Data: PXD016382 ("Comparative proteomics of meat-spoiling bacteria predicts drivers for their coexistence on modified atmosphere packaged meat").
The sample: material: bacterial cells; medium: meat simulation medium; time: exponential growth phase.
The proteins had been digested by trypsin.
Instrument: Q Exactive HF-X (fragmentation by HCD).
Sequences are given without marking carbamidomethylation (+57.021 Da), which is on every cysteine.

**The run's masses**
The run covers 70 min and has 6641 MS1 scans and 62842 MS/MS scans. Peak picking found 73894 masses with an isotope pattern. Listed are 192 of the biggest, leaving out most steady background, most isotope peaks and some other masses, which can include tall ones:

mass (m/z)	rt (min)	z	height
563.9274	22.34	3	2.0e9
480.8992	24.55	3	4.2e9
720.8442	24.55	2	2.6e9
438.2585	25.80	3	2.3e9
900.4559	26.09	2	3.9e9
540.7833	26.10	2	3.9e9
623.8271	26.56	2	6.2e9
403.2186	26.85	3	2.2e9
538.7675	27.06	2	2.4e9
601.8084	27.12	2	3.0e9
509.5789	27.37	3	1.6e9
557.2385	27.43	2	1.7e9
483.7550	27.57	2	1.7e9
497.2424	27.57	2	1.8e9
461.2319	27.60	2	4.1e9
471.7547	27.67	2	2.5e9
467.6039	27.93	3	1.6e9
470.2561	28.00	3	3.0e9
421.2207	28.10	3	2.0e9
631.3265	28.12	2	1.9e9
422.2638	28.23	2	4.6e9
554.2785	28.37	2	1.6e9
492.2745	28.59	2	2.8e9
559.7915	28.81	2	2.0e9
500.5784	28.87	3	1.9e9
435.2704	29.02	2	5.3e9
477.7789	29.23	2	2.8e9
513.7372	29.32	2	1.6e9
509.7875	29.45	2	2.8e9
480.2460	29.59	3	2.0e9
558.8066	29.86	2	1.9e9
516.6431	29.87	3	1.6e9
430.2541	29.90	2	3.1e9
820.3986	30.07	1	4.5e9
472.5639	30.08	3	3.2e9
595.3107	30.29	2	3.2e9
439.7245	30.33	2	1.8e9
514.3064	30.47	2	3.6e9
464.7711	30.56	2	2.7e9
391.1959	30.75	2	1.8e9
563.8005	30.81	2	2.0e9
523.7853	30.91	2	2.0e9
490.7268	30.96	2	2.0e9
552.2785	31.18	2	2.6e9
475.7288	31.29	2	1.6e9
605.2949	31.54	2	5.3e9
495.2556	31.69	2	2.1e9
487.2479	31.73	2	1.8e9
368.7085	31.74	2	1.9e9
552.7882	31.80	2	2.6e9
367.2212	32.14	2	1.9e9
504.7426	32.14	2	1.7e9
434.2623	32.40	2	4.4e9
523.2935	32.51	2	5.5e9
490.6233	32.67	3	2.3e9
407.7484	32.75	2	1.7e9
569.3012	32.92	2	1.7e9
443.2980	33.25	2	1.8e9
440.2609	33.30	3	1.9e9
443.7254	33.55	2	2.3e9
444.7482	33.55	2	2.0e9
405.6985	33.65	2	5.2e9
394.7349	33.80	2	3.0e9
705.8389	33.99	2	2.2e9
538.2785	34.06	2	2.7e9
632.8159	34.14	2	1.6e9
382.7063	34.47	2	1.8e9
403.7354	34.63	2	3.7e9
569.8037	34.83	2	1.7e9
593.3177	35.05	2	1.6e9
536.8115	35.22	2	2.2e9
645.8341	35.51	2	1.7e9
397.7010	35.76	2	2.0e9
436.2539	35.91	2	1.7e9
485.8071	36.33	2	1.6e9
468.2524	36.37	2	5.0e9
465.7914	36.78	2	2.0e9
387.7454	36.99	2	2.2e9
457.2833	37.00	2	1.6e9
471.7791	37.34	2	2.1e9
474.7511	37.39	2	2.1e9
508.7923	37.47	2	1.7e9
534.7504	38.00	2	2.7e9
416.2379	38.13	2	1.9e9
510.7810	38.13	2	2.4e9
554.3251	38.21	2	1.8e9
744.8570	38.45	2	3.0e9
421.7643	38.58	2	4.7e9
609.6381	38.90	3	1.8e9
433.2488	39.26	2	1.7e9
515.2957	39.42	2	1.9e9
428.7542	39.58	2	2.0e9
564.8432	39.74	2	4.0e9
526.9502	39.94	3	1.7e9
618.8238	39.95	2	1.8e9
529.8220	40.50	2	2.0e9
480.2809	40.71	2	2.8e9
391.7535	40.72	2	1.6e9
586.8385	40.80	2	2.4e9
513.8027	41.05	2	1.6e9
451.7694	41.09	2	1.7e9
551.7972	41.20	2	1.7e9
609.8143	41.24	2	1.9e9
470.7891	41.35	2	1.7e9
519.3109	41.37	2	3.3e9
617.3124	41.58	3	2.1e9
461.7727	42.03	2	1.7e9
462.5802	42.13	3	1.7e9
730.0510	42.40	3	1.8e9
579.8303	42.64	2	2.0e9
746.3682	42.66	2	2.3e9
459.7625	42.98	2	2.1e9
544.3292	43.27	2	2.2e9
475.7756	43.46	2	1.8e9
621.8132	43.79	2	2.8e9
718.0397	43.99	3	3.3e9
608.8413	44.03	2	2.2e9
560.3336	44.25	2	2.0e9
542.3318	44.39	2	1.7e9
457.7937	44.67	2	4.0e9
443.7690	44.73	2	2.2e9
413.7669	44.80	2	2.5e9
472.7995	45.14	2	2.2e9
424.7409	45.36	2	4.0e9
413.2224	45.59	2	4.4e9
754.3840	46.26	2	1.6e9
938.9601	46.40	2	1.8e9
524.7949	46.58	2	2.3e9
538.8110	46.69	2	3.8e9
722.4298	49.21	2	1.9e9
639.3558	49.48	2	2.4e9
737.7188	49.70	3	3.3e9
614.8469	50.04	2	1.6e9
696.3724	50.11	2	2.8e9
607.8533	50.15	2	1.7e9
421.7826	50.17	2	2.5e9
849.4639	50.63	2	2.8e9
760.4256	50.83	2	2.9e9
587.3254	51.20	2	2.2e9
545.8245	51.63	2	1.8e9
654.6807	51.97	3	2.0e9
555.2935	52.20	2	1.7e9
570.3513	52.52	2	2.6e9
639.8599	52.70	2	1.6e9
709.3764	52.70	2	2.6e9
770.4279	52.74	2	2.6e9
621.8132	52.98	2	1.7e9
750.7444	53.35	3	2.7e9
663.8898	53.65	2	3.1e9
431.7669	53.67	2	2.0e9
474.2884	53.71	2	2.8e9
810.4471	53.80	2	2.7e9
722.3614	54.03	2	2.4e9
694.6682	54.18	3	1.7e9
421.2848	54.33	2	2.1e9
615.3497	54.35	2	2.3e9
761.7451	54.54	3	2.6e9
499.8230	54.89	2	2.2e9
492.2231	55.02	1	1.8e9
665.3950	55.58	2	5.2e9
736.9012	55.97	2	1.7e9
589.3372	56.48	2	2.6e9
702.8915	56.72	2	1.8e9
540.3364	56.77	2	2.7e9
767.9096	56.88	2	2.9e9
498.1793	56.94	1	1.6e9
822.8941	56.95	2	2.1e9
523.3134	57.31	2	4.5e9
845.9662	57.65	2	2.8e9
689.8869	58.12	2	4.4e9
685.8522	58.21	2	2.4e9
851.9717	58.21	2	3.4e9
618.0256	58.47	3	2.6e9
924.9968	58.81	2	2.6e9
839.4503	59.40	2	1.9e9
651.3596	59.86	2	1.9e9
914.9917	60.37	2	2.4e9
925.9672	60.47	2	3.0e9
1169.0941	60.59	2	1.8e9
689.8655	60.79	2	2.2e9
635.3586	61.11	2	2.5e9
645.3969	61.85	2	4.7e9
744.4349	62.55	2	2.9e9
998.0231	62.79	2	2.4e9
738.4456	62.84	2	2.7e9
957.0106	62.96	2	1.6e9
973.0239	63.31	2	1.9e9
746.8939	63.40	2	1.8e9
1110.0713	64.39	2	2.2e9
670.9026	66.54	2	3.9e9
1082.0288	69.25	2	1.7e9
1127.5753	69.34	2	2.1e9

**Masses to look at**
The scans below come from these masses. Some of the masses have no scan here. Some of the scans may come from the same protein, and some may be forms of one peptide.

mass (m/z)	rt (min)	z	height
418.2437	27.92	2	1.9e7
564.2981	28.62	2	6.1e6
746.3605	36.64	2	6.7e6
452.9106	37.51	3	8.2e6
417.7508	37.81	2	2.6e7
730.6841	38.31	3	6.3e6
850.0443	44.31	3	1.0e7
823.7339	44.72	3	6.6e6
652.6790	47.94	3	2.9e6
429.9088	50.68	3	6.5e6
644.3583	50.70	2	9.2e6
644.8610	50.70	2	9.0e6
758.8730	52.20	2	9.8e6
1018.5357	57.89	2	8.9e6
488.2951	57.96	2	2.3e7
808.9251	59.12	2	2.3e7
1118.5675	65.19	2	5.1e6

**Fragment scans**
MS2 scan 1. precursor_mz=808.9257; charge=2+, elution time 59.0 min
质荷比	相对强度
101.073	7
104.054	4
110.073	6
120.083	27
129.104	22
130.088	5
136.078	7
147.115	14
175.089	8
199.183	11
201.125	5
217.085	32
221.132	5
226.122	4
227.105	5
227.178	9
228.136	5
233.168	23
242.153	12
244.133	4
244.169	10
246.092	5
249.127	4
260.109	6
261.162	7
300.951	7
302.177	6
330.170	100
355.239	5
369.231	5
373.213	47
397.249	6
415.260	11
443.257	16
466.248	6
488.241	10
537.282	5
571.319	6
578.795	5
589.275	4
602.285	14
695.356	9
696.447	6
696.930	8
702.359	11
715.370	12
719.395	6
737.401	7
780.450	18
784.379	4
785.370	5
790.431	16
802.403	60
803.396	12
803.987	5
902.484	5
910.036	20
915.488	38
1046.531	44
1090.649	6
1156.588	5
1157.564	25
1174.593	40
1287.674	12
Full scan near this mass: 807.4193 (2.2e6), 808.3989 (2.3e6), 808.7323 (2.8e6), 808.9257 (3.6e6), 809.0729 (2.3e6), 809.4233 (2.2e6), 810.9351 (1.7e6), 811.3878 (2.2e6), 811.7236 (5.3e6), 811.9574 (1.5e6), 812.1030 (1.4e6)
Rank 1: TDLIQMISLNDPEK
Assignment confidence: 99%
Close rivals: none found
Fragment ions:
147.115 → y1
373.213 → y3
488.241 → y4
602.285 → y5
715.370 → y6
802.403 → y7
915.488 → y8
1046.531 → y9
1174.593 → y10
1287.674 → y11
217.085 → b2
330.170 → b3
443.257 → b4
571.319 → b5
702.359 → b6
902.484 → b8
129.104 → y1-H2O
130.088 → y1-NH3
785.370 → y7-NH3
1156.588 → y10-H2O
1157.564 → y10-NH3
578.795 → y10-H2O++
302.177 → a3
415.260 → a4
199.183 → int(LI-CO)
201.125 → int(IS)
227.105 → int(PE)
227.178 → int(LI)
228.136 → int(LN)
242.153 → int(IQ)
260.109 → int(QM)
355.239 → int(LIQ)
101.073 → Q immonium
104.054 → M immonium

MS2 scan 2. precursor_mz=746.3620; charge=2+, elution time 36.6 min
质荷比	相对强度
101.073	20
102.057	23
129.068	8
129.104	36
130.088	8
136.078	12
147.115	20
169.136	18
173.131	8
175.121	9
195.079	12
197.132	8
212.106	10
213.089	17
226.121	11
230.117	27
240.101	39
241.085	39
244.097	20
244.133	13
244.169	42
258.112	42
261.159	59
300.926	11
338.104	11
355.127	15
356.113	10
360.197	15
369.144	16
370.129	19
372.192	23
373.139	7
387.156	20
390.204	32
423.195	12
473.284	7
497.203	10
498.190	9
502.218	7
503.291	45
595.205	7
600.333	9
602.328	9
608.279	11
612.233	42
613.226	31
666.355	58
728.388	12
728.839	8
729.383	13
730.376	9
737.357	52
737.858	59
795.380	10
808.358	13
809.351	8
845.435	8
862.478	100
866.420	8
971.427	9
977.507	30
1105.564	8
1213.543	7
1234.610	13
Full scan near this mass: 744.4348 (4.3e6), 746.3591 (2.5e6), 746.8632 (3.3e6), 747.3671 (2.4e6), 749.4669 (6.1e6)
Rank 1: QEEQDPVYLENK
Assignment confidence: 99%
Close rivals: none found
Fragment ions:
147.115 → y1
261.159 → y2
390.204 → y3
503.291 → y4
666.355 → y5
862.478 → y7
977.507 → y8
1105.564 → y9
1234.610 → y10
258.112 → b2
387.156 → b3
129.104 → y1-H2O
130.088 → y1-NH3
244.133 → y2-NH3
372.192 → y3-H2O
240.101 → b2-H2O
241.085 → b2-NH3
369.144 → b3-H2O
370.129 → b3-NH3
497.203 → b4-H2O
498.190 → b4-NH3
612.233 → b5-H2O
808.358 → b7-H2O
971.427 → b8-H2O
1213.543 → b10-H2O
101.073 → a1
230.117 → a2
737.357 → p-H2O++
169.136 → int(PV-CO)
197.132 → int(PV)
213.089 → int(DP)
244.097 → int(QD)
355.127 → int(EQD-H2O)
360.197 → int(PVY)
373.139 → int(EQD)
473.284 → int(PVYL)
602.328 → int(PVYLE)
102.057 → E immonium
136.078 → Y immonium
737.858 → p-H2O++ isotope

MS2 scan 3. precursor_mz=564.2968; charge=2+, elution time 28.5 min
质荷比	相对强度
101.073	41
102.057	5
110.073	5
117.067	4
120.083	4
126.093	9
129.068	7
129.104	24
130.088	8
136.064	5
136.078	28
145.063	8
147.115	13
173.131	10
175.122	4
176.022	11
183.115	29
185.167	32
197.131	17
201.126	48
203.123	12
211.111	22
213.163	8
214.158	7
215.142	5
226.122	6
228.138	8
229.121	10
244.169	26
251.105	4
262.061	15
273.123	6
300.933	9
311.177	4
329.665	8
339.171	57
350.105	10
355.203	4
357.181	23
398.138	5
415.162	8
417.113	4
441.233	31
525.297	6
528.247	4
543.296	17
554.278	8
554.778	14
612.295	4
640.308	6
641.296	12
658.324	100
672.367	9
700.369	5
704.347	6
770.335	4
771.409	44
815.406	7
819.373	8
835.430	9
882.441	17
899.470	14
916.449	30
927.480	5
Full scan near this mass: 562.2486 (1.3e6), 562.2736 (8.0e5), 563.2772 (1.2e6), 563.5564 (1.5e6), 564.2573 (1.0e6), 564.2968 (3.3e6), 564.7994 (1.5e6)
Rank 1: unknown

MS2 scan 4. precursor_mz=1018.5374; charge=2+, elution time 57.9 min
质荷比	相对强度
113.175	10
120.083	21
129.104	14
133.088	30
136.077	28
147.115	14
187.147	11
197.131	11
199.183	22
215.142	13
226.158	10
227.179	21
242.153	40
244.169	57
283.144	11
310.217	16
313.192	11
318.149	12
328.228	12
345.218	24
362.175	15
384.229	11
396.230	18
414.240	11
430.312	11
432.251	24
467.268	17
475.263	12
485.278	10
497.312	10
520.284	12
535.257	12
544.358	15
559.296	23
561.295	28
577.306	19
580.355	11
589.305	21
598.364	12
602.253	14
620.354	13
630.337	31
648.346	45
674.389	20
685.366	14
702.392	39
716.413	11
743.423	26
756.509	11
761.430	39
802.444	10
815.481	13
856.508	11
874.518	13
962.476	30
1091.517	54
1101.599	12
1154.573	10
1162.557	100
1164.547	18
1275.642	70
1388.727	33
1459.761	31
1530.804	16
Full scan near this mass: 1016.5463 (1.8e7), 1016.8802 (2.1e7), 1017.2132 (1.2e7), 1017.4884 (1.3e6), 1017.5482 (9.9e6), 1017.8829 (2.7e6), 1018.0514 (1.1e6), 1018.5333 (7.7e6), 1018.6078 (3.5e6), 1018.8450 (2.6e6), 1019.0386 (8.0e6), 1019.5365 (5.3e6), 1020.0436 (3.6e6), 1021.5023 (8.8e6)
Rank 1: GAIYTAALLAECQIESTPK
Assignment confidence: 99%
Close rivals: none found
Fragment ions:
147.115 → y1
244.169 → y2
345.218 → y3
432.251 → y4
561.295 → y5
802.444 → y7
962.476 → y8
1091.517 → y9
1162.557 → y10
1275.642 → y11
1388.727 → y12
1459.761 → y13
1530.804 → y14
242.153 → b3
577.306 → b6
648.346 → b7
761.430 → b8
874.518 → b9
129.104 → y1-H2O
226.158 → y2-H2O
414.240 → y4-H2O
559.296 → b6-H2O
630.337 → b7-H2O
743.423 → b8-H2O
856.508 → b9-H2O
199.183 → int(LL-CO)
227.179 → int(LL)
136.077 → Y immonium

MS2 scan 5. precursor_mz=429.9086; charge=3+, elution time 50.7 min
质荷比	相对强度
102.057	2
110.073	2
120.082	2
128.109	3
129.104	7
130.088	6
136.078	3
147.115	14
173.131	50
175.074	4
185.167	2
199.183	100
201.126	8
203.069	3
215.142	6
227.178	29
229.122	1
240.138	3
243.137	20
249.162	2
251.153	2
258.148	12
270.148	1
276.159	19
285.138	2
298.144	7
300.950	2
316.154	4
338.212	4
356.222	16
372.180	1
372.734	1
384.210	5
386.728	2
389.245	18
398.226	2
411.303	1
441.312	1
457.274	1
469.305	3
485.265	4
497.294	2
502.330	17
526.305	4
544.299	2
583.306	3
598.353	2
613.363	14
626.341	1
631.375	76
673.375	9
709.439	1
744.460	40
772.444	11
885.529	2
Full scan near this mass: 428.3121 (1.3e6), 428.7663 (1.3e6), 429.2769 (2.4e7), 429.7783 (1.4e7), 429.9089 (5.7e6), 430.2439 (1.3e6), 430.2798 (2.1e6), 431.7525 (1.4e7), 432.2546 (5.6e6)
Rank 1: SIDSIVFHIEK
Assignment confidence: 99%
Close rivals: none found
Fragment ions:
147.115 → y1
276.159 → y2
389.245 → y3
526.305 → y4
673.375 → y5
772.444 → y6
386.728 → y6++
885.529 → y7
544.299 → y9++
201.126 → b2
316.154 → b3
129.104 → y1-H2O
130.088 → y1-NH3
258.148 → y2-H2O
298.144 → b3-H2O
173.131 → a2
384.210 → int(VFH)
398.226 → int(FHI)
497.294 → int(IVFH)
102.057 → E immonium
110.073 → H immonium
120.082 → F immonium

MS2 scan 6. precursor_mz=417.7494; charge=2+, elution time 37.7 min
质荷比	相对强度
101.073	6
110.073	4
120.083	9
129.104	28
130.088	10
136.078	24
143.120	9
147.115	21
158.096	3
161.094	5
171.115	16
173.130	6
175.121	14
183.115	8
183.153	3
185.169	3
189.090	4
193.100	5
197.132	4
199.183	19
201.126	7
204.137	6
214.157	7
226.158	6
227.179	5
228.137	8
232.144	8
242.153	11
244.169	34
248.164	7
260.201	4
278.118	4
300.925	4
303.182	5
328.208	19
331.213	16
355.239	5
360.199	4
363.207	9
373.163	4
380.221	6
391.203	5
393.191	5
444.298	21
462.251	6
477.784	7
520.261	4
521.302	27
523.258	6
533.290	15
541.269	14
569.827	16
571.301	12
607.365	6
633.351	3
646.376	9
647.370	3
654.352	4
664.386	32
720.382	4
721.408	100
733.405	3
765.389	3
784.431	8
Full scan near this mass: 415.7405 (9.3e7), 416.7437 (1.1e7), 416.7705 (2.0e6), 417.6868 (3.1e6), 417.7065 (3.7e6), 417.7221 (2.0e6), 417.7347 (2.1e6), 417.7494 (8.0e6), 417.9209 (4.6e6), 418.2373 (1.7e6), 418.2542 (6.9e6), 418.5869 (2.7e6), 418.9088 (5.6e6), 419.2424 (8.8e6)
Rank 1: IGGYIVGR
Assignment confidence: 99%
Close rivals: none found
Fragment ions:
175.121 → y1
232.144 → y2
331.213 → y3
444.298 → y4
607.365 → y5
664.386 → y6
721.408 → y7
171.115 → b2
228.137 → b3
391.203 → b4
158.096 → y1-NH3
143.120 → a2
363.207 → a4
278.118 → int(GGY)
136.078 → Y immonium
Probable co-eluting peptide: TSIAWTR/2 at m/z 417.73, with b2 189.090, y3 462.251, y4 533.290, y5 646.376, y6 733.405

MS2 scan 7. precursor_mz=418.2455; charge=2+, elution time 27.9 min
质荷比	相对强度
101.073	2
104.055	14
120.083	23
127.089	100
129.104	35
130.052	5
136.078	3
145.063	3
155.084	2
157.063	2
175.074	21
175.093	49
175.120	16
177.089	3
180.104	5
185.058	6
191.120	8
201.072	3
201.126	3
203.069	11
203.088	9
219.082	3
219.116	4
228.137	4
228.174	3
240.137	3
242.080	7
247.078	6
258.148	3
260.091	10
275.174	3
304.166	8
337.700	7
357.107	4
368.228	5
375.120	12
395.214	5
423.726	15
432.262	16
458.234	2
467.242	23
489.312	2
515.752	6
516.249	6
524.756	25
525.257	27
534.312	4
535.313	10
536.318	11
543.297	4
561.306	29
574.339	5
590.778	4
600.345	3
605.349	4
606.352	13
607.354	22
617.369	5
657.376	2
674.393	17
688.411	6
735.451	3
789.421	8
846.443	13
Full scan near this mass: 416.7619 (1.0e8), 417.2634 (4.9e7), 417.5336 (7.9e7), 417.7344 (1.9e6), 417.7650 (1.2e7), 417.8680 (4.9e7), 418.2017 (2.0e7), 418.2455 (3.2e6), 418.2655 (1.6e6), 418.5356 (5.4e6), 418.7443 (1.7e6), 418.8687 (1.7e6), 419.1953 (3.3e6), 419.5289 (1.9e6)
Rank 1: FAQTIQK
Assignment confidence: 90%
Close rivals: none found
Fragment ions:
275.174 → y2
489.312 → y4
617.369 → y5
688.411 → y6
219.116 → b2
561.306 → b5
129.104 → y1-H2O
258.148 → y2-NH3
600.345 → y5-NH3
543.297 → b5-H2O
191.120 → a2
101.073 → Q immonium
120.083 → F immonium
Probable co-eluting peptide: AMDSGDIEKER/3 at m/z 417.53, with y1 175.120, b2 203.088, y2 304.166, y3 432.262, y5 674.393, y6 789.421, y7 846.443

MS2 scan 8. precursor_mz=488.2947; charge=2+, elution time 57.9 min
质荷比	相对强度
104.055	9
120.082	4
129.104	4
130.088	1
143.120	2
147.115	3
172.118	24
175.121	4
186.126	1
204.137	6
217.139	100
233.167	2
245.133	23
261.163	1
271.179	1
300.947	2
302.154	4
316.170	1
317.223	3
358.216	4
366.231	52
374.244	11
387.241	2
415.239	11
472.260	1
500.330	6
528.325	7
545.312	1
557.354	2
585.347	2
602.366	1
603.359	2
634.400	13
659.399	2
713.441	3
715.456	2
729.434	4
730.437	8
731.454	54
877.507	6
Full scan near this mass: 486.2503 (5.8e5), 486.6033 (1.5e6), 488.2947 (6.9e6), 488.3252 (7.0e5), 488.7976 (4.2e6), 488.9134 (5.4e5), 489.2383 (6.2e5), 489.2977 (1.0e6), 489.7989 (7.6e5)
Rank 1: IM[Oxidation]IIERGK
Assignment confidence: 35%
Close rivals: MIAIQRSR at M+1 5%
Different peptides fit this precursor.
Fragment ions under the best match:
147.115 → y1
204.137 → y2
602.366 → y5
715.456 → y6
415.239 → b7++
129.104 → y1-H2O
130.088 → y1-NH3
186.126 → y2-H2O
472.260 → y4-NH3
585.347 → y5-NH3
104.055 → M immonium

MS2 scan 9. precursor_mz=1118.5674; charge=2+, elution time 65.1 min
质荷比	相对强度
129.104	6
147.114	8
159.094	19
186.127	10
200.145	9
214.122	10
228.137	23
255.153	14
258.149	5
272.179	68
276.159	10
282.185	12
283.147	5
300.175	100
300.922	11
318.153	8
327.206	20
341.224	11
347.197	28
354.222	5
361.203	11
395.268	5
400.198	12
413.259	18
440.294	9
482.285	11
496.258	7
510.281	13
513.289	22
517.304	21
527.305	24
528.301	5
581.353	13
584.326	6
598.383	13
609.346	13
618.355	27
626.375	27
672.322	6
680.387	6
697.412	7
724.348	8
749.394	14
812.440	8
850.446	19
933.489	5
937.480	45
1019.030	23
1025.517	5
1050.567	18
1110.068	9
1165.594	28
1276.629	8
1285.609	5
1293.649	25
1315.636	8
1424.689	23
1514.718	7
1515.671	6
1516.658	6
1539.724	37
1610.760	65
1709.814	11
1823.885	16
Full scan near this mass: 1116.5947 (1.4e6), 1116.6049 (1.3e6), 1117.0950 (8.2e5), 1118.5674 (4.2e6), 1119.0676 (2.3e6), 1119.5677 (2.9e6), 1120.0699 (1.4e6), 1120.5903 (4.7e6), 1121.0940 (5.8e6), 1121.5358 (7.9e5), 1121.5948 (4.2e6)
Rank 1: WLINVADMQDISTMTGLAEK
Assignment confidence: 99%
Close rivals: none found
Fragment ions:
147.114 → y1
276.159 → y2
347.197 → y3
517.304 → y5
618.355 → y6
749.394 → y7
850.446 → y8
937.480 → y9
1050.567 → y10
1165.594 → y11
1293.649 → y12
1424.689 → y13
1539.724 → y14
1610.760 → y15
1709.814 → y16
1823.885 → y17
1025.517 → y19++
300.175 → b2
413.259 → b3
527.305 → b4
626.375 → b5
697.412 → b6
812.440 → b7
129.104 → y1-H2O
258.149 → y2-H2O
1276.629 → y12-NH3
510.281 → b4-NH3
609.346 → b5-NH3
680.387 → b6-NH3
272.179 → a2
598.383 → a5
1110.068 → p-NH3++
186.127 → int(NV-CO)
214.122 → int(NV)
228.137 → int(IN)
327.206 → int(INV)
341.224 → int(LIN)
440.294 → int(LINV)
159.094 → W immonium

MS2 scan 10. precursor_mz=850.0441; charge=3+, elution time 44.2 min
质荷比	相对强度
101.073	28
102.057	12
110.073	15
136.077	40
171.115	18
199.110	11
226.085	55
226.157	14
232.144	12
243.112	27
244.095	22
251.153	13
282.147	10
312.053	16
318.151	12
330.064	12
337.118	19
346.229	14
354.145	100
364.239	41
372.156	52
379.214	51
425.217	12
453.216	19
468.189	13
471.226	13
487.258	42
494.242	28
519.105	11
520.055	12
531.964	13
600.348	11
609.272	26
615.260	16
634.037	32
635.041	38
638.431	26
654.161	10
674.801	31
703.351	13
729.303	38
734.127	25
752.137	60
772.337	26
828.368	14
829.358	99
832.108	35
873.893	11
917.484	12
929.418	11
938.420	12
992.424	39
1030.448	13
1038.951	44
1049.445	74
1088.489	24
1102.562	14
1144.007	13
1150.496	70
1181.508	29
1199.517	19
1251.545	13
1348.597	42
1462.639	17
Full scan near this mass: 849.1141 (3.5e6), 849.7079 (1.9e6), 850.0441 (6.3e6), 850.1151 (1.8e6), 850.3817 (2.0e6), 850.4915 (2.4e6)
Rank 1: ENQVSDQHFNPTTGYGYDDFGR at M+1
Assignment confidence: 99%
Close rivals: none found
Fragment ions:
232.144 → y2
379.214 → y3
494.242 → y4
609.272 → y5
772.337 → y6
829.358 → y7
992.424 → y8
1049.445 → y9
1150.496 → y10
1251.545 → y11
1348.597 → y12
674.801 → y12++
1462.639 → y13
873.893 → y15++
1038.951 → y18++
1088.489 → y19++
244.095 → b2
372.156 → b3
471.226 → b4
1199.517 → b10
1144.007 → y20-NH3++
226.085 → b2-H2O
354.145 → b3-H2O
453.216 → b4-H2O
1181.508 → b10-H2O
102.057 → a1
171.115 → int(PT-CO)
199.110 → int(PT)
243.112 → int(NQ)
468.189 → int(SDQH)
101.073 → Q immonium
110.073 → H immonium
136.077 → Y immonium

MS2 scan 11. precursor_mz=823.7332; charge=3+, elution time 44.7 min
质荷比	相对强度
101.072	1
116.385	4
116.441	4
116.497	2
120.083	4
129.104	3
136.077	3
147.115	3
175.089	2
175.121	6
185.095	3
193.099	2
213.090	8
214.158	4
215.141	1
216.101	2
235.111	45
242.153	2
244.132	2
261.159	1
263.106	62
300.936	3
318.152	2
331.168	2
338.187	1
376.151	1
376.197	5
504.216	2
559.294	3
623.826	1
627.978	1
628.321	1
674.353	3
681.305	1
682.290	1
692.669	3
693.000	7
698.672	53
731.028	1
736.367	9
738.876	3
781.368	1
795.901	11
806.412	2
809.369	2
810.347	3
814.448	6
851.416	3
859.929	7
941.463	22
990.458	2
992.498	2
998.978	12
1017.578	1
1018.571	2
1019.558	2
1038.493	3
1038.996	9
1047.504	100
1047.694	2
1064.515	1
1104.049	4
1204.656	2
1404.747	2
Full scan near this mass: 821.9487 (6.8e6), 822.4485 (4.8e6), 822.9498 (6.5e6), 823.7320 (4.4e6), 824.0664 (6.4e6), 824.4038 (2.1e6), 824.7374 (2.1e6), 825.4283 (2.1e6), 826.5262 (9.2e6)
Rank 1: DFLPDYQNETSEAEKEELRR
Assignment confidence: 99%
Close rivals: none found
Fragment ions:
175.121 → y1
623.826 → y10++
674.353 → y11++
738.876 → y12++
795.901 → y13++
859.929 → y14++
941.463 → y15++
998.978 → y16++
1047.504 → y17++
698.672 → y17+++
1104.049 → y18++
736.367 → y18+++
263.106 → b2
851.416 → y14-NH3++
990.458 → y16-NH3++
1038.493 → y17-H2O++
1038.996 → y17-NH3++
235.111 → a2
185.095 → int(PD-CO)
213.090 → int(PD)
504.216 → int(PDYQ)
101.072 → Q immonium
120.083 → F immonium
136.077 → Y immonium

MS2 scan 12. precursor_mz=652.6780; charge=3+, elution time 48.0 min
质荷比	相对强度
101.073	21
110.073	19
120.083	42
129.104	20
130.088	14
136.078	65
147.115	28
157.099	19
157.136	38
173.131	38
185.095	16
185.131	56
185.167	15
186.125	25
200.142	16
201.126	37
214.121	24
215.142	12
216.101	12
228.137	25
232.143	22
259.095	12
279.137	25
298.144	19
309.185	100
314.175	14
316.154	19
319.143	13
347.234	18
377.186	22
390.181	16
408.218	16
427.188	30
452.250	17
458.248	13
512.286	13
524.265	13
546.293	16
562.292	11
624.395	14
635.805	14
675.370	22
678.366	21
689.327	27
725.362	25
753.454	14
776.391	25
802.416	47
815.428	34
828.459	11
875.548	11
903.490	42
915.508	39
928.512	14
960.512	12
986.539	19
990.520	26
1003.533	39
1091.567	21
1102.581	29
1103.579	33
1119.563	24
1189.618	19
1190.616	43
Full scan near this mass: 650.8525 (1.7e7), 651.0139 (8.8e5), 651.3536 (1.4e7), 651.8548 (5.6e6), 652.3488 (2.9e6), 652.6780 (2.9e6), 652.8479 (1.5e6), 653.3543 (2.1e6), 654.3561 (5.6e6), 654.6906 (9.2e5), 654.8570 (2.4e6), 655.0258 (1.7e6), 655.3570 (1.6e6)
Rank 1: SPYTLYVQGGLTYEHVK at M+1
Assignment confidence: 85%
Close rivals: none found
Fragment ions:
147.115 → y1
512.286 → y4
776.391 → y6
1003.533 → y9
185.095 → b2
562.292 → b5
725.362 → b6
129.104 → y1-H2O
130.088 → y1-NH3
928.512 → y8-H2O
157.099 → a2
101.073 → Q immonium
110.073 → H immonium
136.078 → Y immonium

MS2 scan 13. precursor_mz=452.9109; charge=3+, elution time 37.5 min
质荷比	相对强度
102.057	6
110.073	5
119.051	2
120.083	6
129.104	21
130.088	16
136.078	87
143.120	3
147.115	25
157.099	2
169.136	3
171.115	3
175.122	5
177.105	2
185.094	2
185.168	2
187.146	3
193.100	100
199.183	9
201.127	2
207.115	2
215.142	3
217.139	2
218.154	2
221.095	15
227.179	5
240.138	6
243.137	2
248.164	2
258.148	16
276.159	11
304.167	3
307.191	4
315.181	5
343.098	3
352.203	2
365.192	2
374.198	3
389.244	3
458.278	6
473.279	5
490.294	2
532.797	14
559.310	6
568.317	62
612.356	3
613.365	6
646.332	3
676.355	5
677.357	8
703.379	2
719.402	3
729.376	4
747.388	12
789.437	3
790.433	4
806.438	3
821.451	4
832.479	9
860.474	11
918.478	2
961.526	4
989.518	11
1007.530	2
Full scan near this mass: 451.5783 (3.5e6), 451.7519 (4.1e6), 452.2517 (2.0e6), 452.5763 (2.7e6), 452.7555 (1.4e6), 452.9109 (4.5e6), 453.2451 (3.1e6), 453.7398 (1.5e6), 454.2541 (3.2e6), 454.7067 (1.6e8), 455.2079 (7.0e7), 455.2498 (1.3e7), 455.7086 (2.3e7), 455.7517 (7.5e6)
Rank 1: GYASRPSFTIEK at M+1
Assignment confidence: 99%
Close rivals: none found
Fragment ions:
147.115 → y1
276.159 → y2
389.244 → y3
490.294 → y4
821.451 → y7
532.797 → y9++
568.317 → y10++
221.095 → b2
129.104 → y1-H2O
130.088 → y1-NH3
258.148 → y2-H2O
559.310 → y10-H2O++
193.100 → a2
157.099 → int(PS-CO)
185.094 → int(PS)
187.146 → int(TI-CO)
215.142 → int(TI)
243.137 → int(IE)
315.181 → int(ASR)
102.057 → E immonium
120.083 → F immonium
136.078 → Y immonium

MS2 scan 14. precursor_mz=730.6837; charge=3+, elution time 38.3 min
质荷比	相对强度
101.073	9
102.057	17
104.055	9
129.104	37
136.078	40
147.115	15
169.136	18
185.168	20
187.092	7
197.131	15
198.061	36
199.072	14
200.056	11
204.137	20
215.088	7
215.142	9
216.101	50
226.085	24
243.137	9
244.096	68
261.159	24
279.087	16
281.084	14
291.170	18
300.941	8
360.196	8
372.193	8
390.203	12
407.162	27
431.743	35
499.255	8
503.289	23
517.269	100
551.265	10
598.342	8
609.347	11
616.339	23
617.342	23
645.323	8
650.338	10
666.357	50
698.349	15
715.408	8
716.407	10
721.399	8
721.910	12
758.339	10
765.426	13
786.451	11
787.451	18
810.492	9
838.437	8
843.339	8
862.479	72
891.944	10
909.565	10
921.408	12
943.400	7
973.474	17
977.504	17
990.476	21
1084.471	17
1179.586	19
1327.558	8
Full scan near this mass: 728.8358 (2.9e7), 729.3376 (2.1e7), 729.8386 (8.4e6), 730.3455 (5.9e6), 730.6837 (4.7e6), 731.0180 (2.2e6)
Rank 1: NEYYKQEEQDPVYLENK at M+1
Assignment confidence: 99%
Close rivals: none found
Fragment ions:
147.115 → y1
261.159 → y2
390.203 → y3
503.289 → y4
666.357 → y5
765.426 → y6
862.479 → y7
431.743 → y7++
977.504 → y8
891.944 → y14++
973.474 → y15++
244.096 → b2
407.162 → b3
1084.471 → b8
1327.558 → b10
129.104 → y1-H2O
372.193 → y3-H2O
187.092 → y3-NH3++
226.085 → b2-H2O
216.101 → a2
169.136 → int(PV-CO)
197.131 → int(PV)
215.142 → int(LE-CO)
243.137 → int(LE)
360.196 → int(PVY)
101.073 → Q immonium
102.057 → E immonium
136.078 → Y immonium

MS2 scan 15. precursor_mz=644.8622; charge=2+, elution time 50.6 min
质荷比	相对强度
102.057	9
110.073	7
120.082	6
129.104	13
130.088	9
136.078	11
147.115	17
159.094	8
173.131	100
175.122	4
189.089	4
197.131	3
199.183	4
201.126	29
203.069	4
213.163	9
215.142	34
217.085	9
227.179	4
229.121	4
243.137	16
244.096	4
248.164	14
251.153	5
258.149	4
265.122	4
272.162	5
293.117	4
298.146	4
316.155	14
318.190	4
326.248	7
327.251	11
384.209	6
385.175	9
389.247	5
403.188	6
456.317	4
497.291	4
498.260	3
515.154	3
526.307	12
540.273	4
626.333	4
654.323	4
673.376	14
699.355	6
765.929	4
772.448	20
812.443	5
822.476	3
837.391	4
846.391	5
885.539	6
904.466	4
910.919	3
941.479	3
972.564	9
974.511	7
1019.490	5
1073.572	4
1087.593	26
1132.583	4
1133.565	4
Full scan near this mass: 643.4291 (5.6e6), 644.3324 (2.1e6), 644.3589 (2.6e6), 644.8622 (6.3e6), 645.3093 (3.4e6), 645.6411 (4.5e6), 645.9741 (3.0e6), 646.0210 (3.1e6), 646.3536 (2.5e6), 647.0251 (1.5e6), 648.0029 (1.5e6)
Rank 1: SIDSIVFHIEK at M+1
Assignment confidence: 99%
Close rivals: none found
Fragment ions:
147.115 → y1
389.247 → y3
526.307 → y4
673.376 → y5
772.448 → y6
885.539 → y7
972.564 → y8
1087.593 → y9
201.126 → b2
316.155 → b3
403.188 → b4
129.104 → y1-H2O
130.088 → y1-NH3
258.149 → y2-H2O
298.146 → b3-H2O
385.175 → b4-H2O
498.260 → b5-H2O
173.131 → a2
203.069 → int(DS)
213.163 → int(IV)
215.142 → int(IE-CO)
229.121 → int(ID)
243.137 → int(IE)
251.153 → int(HI)
384.209 → int(VFH)
497.291 → int(IVFH)
102.057 → E immonium
110.073 → H immonium
120.082 → F immonium

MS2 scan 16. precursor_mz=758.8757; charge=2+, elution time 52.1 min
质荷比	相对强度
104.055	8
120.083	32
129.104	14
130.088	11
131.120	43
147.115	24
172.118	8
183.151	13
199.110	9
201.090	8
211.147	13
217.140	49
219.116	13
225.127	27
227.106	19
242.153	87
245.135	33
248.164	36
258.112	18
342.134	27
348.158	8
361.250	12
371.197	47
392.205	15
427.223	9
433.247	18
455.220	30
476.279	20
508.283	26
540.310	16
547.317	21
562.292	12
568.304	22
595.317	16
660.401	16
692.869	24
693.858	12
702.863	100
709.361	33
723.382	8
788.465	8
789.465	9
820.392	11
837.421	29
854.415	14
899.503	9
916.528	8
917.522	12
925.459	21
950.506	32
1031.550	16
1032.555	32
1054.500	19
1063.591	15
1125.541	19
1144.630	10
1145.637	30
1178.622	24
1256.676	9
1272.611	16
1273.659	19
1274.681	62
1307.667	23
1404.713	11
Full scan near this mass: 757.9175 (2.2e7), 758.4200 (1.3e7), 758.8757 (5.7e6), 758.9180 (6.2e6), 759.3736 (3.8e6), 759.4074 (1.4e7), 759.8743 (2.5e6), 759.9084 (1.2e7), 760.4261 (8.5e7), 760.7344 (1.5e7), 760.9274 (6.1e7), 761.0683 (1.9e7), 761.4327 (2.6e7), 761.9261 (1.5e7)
Rank 1: MLFAEAMQSPYTK
Assignment confidence: 99%
Close rivals: none found
Fragment ions:
147.115 → y1
248.164 → y2
508.283 → y4
595.317 → y5
723.382 → y6
854.415 → y7
925.459 → y8
1054.500 → y9
1125.541 → y10
1272.611 → y11
245.135 → b2
392.205 → b3
129.104 → y1-H2O
130.088 → y1-NH3
217.140 → a2
348.158 → int(FAE)
104.055 → M immonium
120.083 → F immonium
Probable co-eluting peptide: IPEDLLQFEGQTK/2 at m/z 759.41, with b2 211.147, y4 433.247, b4 455.220, y5 562.292, b5 568.304, y6 709.361, y7 837.421, y8 950.506, y9 1063.591, y10 1178.622, y11 1307.667, y12 1404.713

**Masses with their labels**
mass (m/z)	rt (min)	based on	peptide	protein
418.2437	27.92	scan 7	FAQTIQK	Methionine gamma-lyase family protein (A0AAW9K4E8)
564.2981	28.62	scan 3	unassigned	-
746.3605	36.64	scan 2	QEEQDPVYLENK	Replication initiator protein (A0A1Z5AZ26)
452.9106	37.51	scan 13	GYASRPSFTIEK at M+1	Methionine gamma-lyase family protein (A0AAW9K4E8)
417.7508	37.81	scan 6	IGGYIVGR	Methionine gamma-lyase family protein (A0AAW9K4E8)
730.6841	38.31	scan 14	NEYYKQEEQDPVYLENK at M+1	Replication initiator protein (A0A1Z5AZ26)
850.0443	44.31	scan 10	ENQVSDQHFNPTTGYGYDDFGR at M+1	Methionine gamma-lyase family protein (A0AAW9K4E8)
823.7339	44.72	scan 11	DFLPDYQNETSEAEKEELRR	Replication initiator protein (A0A1Z5AZ26)
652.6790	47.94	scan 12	SPYTLYVQGGLTYEHVK at M+1	Methionine gamma-lyase family protein (A0AAW9K4E8)
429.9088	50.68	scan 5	SIDSIVFHIEK	Replication initiator protein (A0A1Z5AZ26)
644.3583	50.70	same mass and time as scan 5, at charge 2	SIDSIVFHIEK	Replication initiator protein (A0A1Z5AZ26)
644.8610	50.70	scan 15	SIDSIVFHIEK at M+1	Replication initiator protein (A0A1Z5AZ26)
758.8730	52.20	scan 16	MLFAEAMQSPYTK	Replication initiator protein (A0A1Z5AZ26)
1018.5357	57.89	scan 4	GAIYTAALLAECQIESTPK	Methionine gamma-lyase family protein (A0AAW9K4E8)
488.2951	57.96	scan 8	IM[Oxidation]IIERGK (only a guess)	-
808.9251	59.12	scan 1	TDLIQMISLNDPEK	Methionine gamma-lyase family protein (A0AAW9K4E8)
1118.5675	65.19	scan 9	WLINVADMQDISTMTGLAEK	Replication initiator protein (A0A1Z5AZ26)

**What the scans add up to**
- Scans 1, 4, 6, 7, 10, 12 and 13: 7 peptides of Methionine gamma-lyase family protein (RAK27_06220, A0AAW9K4E8). These scans cover residues 46-67, 176-187, 242-249, 296-314, 320-333, 337-343 and 388-404 of its 416 residues.
- Scans 2, 5, 9, 11, 14, 15 and 16: 6 peptides of Replication initiator protein (BN424_pb0001, A0A1Z5AZ26). These scans cover residues 11-21, 27-43, 52-64, 70-89 and 165-184 of its 201 residues.